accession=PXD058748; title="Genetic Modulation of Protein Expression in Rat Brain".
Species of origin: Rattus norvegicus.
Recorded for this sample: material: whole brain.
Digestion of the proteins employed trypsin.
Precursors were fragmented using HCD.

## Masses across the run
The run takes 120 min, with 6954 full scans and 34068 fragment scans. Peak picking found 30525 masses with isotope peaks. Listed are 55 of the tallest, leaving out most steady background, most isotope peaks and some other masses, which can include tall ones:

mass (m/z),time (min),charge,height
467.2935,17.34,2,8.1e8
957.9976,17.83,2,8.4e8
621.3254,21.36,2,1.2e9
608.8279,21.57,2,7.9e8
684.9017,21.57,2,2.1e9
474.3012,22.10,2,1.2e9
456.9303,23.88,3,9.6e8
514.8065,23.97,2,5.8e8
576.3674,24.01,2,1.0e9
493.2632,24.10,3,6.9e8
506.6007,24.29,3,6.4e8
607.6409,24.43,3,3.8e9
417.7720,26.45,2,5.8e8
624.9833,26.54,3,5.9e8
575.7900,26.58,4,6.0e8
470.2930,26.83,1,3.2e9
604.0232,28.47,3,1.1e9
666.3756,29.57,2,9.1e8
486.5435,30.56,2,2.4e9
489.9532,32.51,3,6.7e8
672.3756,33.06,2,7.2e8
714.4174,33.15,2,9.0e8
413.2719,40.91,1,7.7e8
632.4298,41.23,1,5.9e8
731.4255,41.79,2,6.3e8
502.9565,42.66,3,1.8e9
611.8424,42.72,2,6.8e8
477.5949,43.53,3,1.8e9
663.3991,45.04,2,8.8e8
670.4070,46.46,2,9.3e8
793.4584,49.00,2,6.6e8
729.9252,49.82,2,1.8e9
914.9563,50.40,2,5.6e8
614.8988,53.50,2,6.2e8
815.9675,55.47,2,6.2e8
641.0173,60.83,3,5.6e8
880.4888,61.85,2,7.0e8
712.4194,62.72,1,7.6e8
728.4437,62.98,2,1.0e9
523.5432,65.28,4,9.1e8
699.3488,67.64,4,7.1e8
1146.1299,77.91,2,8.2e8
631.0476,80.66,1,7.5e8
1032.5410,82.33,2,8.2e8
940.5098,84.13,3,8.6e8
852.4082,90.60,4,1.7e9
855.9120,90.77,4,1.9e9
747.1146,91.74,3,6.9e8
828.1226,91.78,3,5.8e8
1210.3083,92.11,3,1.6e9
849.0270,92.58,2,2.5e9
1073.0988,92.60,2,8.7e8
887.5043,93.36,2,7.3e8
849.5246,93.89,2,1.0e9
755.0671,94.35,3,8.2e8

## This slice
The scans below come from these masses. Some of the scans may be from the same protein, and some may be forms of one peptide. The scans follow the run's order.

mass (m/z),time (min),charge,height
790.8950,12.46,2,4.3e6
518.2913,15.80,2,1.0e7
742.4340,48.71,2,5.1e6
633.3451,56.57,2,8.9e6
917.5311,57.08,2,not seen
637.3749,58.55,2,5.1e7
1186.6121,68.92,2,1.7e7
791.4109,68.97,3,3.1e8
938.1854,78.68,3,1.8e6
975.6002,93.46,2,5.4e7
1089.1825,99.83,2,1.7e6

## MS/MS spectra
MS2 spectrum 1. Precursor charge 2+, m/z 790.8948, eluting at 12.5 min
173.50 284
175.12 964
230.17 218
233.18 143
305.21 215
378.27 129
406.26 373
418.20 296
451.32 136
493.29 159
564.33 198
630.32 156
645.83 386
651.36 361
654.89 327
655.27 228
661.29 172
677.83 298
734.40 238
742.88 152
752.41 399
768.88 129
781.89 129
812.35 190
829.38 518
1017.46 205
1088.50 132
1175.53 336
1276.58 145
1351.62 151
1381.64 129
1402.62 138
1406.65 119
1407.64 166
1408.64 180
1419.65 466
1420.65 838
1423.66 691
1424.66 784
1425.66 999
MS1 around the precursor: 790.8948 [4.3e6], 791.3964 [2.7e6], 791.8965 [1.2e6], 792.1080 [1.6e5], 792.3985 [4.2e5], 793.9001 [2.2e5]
Explained peaks: y1 +R 175.12, y3 +QD 418.20, y6 +GGE 661.29, y8 +PA 829.38, y10 +ST 1017.46, y11 +A 1088.50, y12 +S 1175.53, b1 +[TMTpro]-T 406.26, b2 +S 493.29, b3 +A 564.33, b4 +S 651.36, b5 +T 752.41, y8-NH3 812.35, b5-H2O 734.40, a1 378.27, p-H2O++ 781.89, tag ion 305.21
Shortlist: {"[TMTpro]-TSASTPAGGEQDR": 0.99}

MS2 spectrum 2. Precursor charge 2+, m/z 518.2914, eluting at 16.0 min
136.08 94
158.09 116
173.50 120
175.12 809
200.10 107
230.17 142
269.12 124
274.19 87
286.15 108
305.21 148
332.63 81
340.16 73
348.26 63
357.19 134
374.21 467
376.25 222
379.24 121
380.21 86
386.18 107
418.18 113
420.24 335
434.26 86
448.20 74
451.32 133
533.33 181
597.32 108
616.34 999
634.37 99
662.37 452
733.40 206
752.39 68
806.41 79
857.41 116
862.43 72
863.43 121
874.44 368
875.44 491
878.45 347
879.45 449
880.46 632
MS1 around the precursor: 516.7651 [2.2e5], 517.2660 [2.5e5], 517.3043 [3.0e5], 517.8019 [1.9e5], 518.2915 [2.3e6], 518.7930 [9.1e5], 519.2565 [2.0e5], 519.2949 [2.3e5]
Explained peaks: y1 +R 175.12, y4 +AGA 374.21, y6 +EI 616.34, b1 +[TMTpro]-D 420.24, b3 +EI 662.37, b4 +A 733.40, y1-NH3 158.09, y3-NH3 286.15, y4-NH3 357.19, a3 634.37, int AGA 200.10, tag ion 305.21
Shortlist: {"[TMTpro]-DEIAGAR": 0.85}

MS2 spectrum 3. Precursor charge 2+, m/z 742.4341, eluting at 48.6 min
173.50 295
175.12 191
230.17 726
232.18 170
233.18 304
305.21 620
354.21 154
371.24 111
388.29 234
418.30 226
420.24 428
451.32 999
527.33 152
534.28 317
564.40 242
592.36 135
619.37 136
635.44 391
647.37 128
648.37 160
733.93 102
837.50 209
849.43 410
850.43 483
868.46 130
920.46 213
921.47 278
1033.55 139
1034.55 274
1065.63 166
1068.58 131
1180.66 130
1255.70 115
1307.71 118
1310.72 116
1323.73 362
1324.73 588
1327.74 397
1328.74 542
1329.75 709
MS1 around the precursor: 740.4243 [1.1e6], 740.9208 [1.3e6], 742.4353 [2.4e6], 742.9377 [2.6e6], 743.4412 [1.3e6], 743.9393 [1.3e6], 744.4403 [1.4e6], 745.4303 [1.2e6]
Explained peaks: y1 +K[TMTpro] 451.32, y2 +L 564.40, y3 +A 635.44, y5 +SD 837.50, b1 +[TMTpro]-D 420.24, b2 +N 534.28, b3 +L 647.37, b5 +SD 849.43, b6 +A 920.46, b7 +L 1033.55, a3 619.37, tag ion 305.21
Shortlist: {"[TMTpro]-DNLSDALK[TMTpro]": 0.99}

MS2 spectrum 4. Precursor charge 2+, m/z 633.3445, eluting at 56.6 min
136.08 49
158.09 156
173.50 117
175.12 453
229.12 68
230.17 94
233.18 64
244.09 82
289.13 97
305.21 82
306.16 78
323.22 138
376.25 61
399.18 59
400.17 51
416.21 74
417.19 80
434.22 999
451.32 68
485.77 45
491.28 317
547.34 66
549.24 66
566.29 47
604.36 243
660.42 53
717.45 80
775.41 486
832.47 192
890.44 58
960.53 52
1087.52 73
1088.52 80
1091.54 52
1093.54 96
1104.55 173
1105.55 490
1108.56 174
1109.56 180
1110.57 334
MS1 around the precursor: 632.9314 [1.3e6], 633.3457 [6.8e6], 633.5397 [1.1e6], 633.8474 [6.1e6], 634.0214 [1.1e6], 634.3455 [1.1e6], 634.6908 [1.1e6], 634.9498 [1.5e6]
Explained peaks: y1 +R 175.12, y2 +M 306.16, y3 +Q 434.22, y4 +D 549.24, y6 +IL 775.41, y7 +D 890.44, b1 +[TMTpro]-A 376.25, b2 +D 491.28, b3 +I 604.36, b4 +L 717.45, b5 +D 832.47, b6 +Q 960.53, y1-NH3 158.09, y2-NH3 289.13, y3-H2O 416.21, y3-NH3 417.19, int DI 229.12, int DQ 244.09, tag ion 305.21
Shortlist: {"[TMTpro]-ADILDQMR": 0.99}

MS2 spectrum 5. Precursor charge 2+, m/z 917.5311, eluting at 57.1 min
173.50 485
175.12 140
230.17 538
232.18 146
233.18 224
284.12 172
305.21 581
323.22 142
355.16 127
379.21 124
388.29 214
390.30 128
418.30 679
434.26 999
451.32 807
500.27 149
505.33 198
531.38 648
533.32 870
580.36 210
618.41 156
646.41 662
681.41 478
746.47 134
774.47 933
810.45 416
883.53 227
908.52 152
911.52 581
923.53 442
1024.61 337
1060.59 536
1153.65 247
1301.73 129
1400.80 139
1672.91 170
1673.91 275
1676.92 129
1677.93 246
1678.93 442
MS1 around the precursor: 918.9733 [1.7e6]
Explained peaks: y1 +K[TMTpro] 451.32, y2 +E 580.36, y3 +T 681.41, y4 +E 810.45, y5 +L 923.53, y6 +H 1060.59, y8 +LQ 1301.73, y9 +V 1400.80, b1 +[TMTpro]-E 434.26, b2 +V 533.32, b3 +L 646.41, b4 +Q 774.47, b5 +H 911.52, b6 +L 1024.61, b7 +E 1153.65, a2 505.33, a3 618.41, a4 746.47, a5 883.53, p-H2O++ 908.52, int LQH 379.21, tag ion 305.21
Shortlist: {"[TMTpro]-EVLQHLETEK[TMTpro]": 0.99}

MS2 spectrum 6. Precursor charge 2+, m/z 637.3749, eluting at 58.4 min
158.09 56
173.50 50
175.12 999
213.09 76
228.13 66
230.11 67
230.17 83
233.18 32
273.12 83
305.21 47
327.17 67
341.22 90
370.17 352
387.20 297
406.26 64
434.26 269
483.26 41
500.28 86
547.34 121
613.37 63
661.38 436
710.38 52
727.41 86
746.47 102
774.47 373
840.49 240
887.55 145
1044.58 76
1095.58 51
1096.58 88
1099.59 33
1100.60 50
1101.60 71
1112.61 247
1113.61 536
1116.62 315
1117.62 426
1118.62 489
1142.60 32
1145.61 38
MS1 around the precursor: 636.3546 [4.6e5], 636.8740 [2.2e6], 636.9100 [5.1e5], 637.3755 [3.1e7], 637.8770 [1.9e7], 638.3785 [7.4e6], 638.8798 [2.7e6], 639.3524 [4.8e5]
Explained peaks: y1 +R 175.12, y3 +PD 387.20, y4 +L 500.28, y5 +L 613.37, y6 +N 727.41, y7 +I 840.49, b1 +[TMTpro]-E 434.26, b2 +I 547.34, b3 +N 661.38, b4 +L 774.47, b5 +L 887.55, y1-NH3 158.09, y2-NH3 273.12, y3-NH3 370.17, y4-NH3 483.26, y6-NH3 710.38, a1 406.26, a4 746.47, int PD 213.09, int IN 228.13, int INL 341.22, tag ion 305.21
Shortlist: {"[TMTpro]-EINLLPDR": 0.99}

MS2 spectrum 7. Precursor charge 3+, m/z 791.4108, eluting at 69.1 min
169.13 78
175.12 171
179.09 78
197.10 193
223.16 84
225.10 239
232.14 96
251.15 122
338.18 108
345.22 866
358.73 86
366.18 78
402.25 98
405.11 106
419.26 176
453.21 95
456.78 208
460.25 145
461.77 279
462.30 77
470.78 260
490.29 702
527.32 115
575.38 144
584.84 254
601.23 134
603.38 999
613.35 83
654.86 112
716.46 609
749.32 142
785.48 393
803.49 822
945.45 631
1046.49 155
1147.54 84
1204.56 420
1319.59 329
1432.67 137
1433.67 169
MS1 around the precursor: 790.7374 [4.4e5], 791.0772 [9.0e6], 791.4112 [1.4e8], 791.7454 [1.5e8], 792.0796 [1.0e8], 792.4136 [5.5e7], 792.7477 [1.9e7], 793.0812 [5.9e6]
Explained peaks: y1 +R 175.12, y2 +G 232.14, y3 +I 345.22, y4 +D 460.25, y6 +C[Carbamidomethyl]E 749.32, y8 +PV 945.45, y9 +T 1046.49, y10 +T 1147.54, y11 +G 1204.56, y12 +D 1319.59, y13 +L 1432.67, b1 +[TMTpro]-N 419.26, b2 +A 490.29, b3 +L 603.38, b4 +I 716.46, b5 +S 803.49, b6++ +H 470.78, b7++ +L 527.32, b8++ +D 584.84, b9++ +G 613.35, b5-H2O 785.48, b6-H2O++ 461.77, b10-H2O++ 654.86, a2 462.30, a3 575.38, int SH-CO 197.10, int HL-CO 223.16, int SH 225.10, int HL 251.15, int ISH 338.18, int HLD 366.18, int C[Carbamidomethyl]ED 405.11, int SHLD 453.21, int PVC[Carbamidomethyl]ED 601.23, y13 13C 1433.67
Shortlist: {"[TMTpro]-NALISHLDGTTPVC[Carbamidomethyl]EDIGR": 0.99}

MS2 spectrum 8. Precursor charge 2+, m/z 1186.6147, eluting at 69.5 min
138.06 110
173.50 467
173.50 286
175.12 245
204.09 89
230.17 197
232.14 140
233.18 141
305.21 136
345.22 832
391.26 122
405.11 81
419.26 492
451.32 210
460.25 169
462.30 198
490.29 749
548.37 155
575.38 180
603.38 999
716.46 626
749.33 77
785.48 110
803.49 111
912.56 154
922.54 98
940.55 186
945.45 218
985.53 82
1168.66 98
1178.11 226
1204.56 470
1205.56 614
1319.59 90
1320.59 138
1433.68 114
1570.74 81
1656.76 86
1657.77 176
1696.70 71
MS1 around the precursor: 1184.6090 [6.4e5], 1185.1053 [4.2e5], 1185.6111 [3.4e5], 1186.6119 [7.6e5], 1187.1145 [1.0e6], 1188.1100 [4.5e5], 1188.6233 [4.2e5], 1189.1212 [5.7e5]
The same neutral mass as scan 7, at another charge and at about the same time. The peaks in common include that scan's y1, y2, y3, y4, y6, y8, y11 and y12.
Explained peaks: y1 +R 175.12, y2 +G 232.14, y3 +I 345.22, y4 +D 460.25, y6 +C[Carbamidomethyl]E 749.33, y8 +PV 945.45, y11 +GTT 1204.56, y12 +D 1319.59, y15 +SHL 1656.76, b1 +[TMTpro]-N 419.26, b2 +A 490.29, b3 +L 603.38, b4 +I 716.46, b5 +S 803.49, b6 +H 940.55, b8 +LD 1168.66, b5-H2O 785.48, b6-H2O 922.54, a1 391.26, a2 462.30, a3 575.38, a6 912.56, p-NH3++ 1178.11, int C[Carbamidomethyl]ED 405.11, tag ion 305.21, y11 13C 1205.56, y12 13C 1320.59
Shortlist: {"[TMTpro]-NALISHLDGTTPVC[Carbamidomethyl]EDIGR": 0.99}

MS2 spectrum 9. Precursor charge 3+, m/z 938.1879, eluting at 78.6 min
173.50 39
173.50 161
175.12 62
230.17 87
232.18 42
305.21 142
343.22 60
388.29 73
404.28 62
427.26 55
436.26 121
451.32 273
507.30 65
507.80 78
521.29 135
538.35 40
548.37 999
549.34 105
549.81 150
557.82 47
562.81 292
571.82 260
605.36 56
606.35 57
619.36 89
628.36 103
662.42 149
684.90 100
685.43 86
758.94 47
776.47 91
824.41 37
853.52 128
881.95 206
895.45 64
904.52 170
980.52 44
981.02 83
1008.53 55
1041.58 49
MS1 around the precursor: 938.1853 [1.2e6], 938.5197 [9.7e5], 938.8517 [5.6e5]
Explained peaks: y1 +K[TMTpro] 451.32, y2 +P 548.37, y3 +H 685.43, y3++ 343.22, y5 +PA 853.52, y5++ 427.26, b1 +[TMTpro]-M 436.26, b2 +L 549.34, b3 +I 662.42, b4 +N 776.47, b5 +Q 904.52, b6 +H 1041.58, b6++ 521.29, b7++ +T 571.82, b8++ +L 628.36, b9++ +L 684.90, b15++ 980.52, b7-H2O++ 562.81, b8-H2O++ 619.36, tag ion 305.21, b15++ 13C 981.02
Shortlist: {"[TMTpro]-MLINQHTLLFGGDTNPAHPK[TMTpro]": 0.99}

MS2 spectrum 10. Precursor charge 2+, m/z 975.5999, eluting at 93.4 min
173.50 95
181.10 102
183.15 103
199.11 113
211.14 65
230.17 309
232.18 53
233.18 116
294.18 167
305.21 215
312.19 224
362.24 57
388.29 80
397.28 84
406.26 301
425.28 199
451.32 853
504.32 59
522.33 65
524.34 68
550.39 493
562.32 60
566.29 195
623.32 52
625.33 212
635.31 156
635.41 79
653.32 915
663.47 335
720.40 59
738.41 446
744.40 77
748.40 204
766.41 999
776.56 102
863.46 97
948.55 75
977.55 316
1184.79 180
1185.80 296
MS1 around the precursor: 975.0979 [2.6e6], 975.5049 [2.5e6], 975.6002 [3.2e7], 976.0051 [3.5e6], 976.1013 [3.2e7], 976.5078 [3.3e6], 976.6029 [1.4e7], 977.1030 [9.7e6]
Explained peaks: y1 +K[TMTpro] 451.32, y2 +V 550.39, y3 +I 663.47, y4 +I 776.56, y8 1184.79, b1 +[TMTpro]-T 406.26, b2 +C[Carbamidomethyl] 566.29, b3 +S 653.32, b4 +I 766.41, b5 +P 863.46, b3-H2O 635.31, b4-H2O 748.40, a3 625.33, a4 738.41, int PT-H2O 181.10, int IP-CO 183.15, int PT 199.11, int IP 211.14, int IPT-H2O 294.18, int IPT 312.19, int IPTI 425.28, int PIPTI 522.33, int PTIIV 524.34, int PIPTII 635.41, tag ion 305.21
Shortlist: {"[TMTpro]-TC[Carbamidomethyl]SIPIPTIIVK[TMTpro]": 0.99}

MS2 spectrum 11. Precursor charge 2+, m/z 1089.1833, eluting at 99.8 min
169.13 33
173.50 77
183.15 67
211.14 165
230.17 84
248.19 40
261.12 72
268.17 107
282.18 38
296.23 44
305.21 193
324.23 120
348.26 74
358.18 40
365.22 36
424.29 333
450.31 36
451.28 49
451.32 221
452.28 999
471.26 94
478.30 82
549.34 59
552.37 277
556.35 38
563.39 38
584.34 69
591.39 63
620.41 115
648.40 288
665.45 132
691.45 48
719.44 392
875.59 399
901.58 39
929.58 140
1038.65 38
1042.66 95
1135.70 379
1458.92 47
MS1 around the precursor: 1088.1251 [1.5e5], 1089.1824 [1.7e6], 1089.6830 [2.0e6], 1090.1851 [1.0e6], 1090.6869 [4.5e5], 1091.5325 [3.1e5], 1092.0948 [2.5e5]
Explained peaks: y1 +K[TMTpro] 451.32, y2 +T 552.37, y3 +I 665.45, y5 +PL 875.59, y6 +Y 1038.65, y7 +P 1135.70, y10 +PLI 1458.92, b1 +[TMTpro]-F 452.28, b2 +P 549.34, b3 +V 648.40, b4 +A 719.44, b6 +PL 929.58, b7 +I 1042.66, a1 424.29, a3 620.41, a4 691.45, a6 901.58, int PL-CO 183.15, int PL 211.14, int PY 261.12, int PVA 268.17, int APL 282.18, int PLI 324.23, int PYP 358.18, int PVAP 365.22, int IPYP 471.26, int PVAPL 478.30, int PLIPY 584.34, int PVAPLI 591.39, tag ion 305.21
Shortlist: {"[TMTpro]-FPVAPLIPYPLITK[TMTpro]": 0.99}

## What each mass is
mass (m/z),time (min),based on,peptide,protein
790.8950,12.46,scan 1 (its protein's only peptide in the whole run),[TMTpro]-TSASTPAGGEQDR,Cacna1b (rests on one peptide)
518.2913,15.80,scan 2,[TMTpro]-DEIAGAR,Ctnna3
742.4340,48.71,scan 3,[TMTpro]-DNLSDALK[TMTpro],Rap1gds1
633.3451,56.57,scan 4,[TMTpro]-ADILDQMR,Aspa
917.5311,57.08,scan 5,[TMTpro]-EVLQHLETEK[TMTpro],Rabggta
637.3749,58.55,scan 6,[TMTpro]-EINLLPDR,Pdk2
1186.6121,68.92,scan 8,[TMTpro]-NALISHLDGTTPVC[Carbamidomethyl]EDIGR,Uqcrc1
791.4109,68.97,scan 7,[TMTpro]-NALISHLDGTTPVC[Carbamidomethyl]EDIGR,Uqcrc1
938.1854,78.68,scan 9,[TMTpro]-MLINQHTLLFGGDTNPAHPK[TMTpro],a variant or close relative of Pdk2
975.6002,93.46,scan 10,[TMTpro]-TC[Carbamidomethyl]SIPIPTIIVK[TMTpro],Shank2
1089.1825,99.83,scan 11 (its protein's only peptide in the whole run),[TMTpro]-FPVAPLIPYPLITK[TMTpro],Rbm25 (rests on one peptide)

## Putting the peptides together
- Scans 6 and 9: 2 peptides of [Pyruvate dehydrogenase (acetyl-transferring)] kinase isozyme 2, mitochondrial (Pdk2, Q64536) or of its close relatives.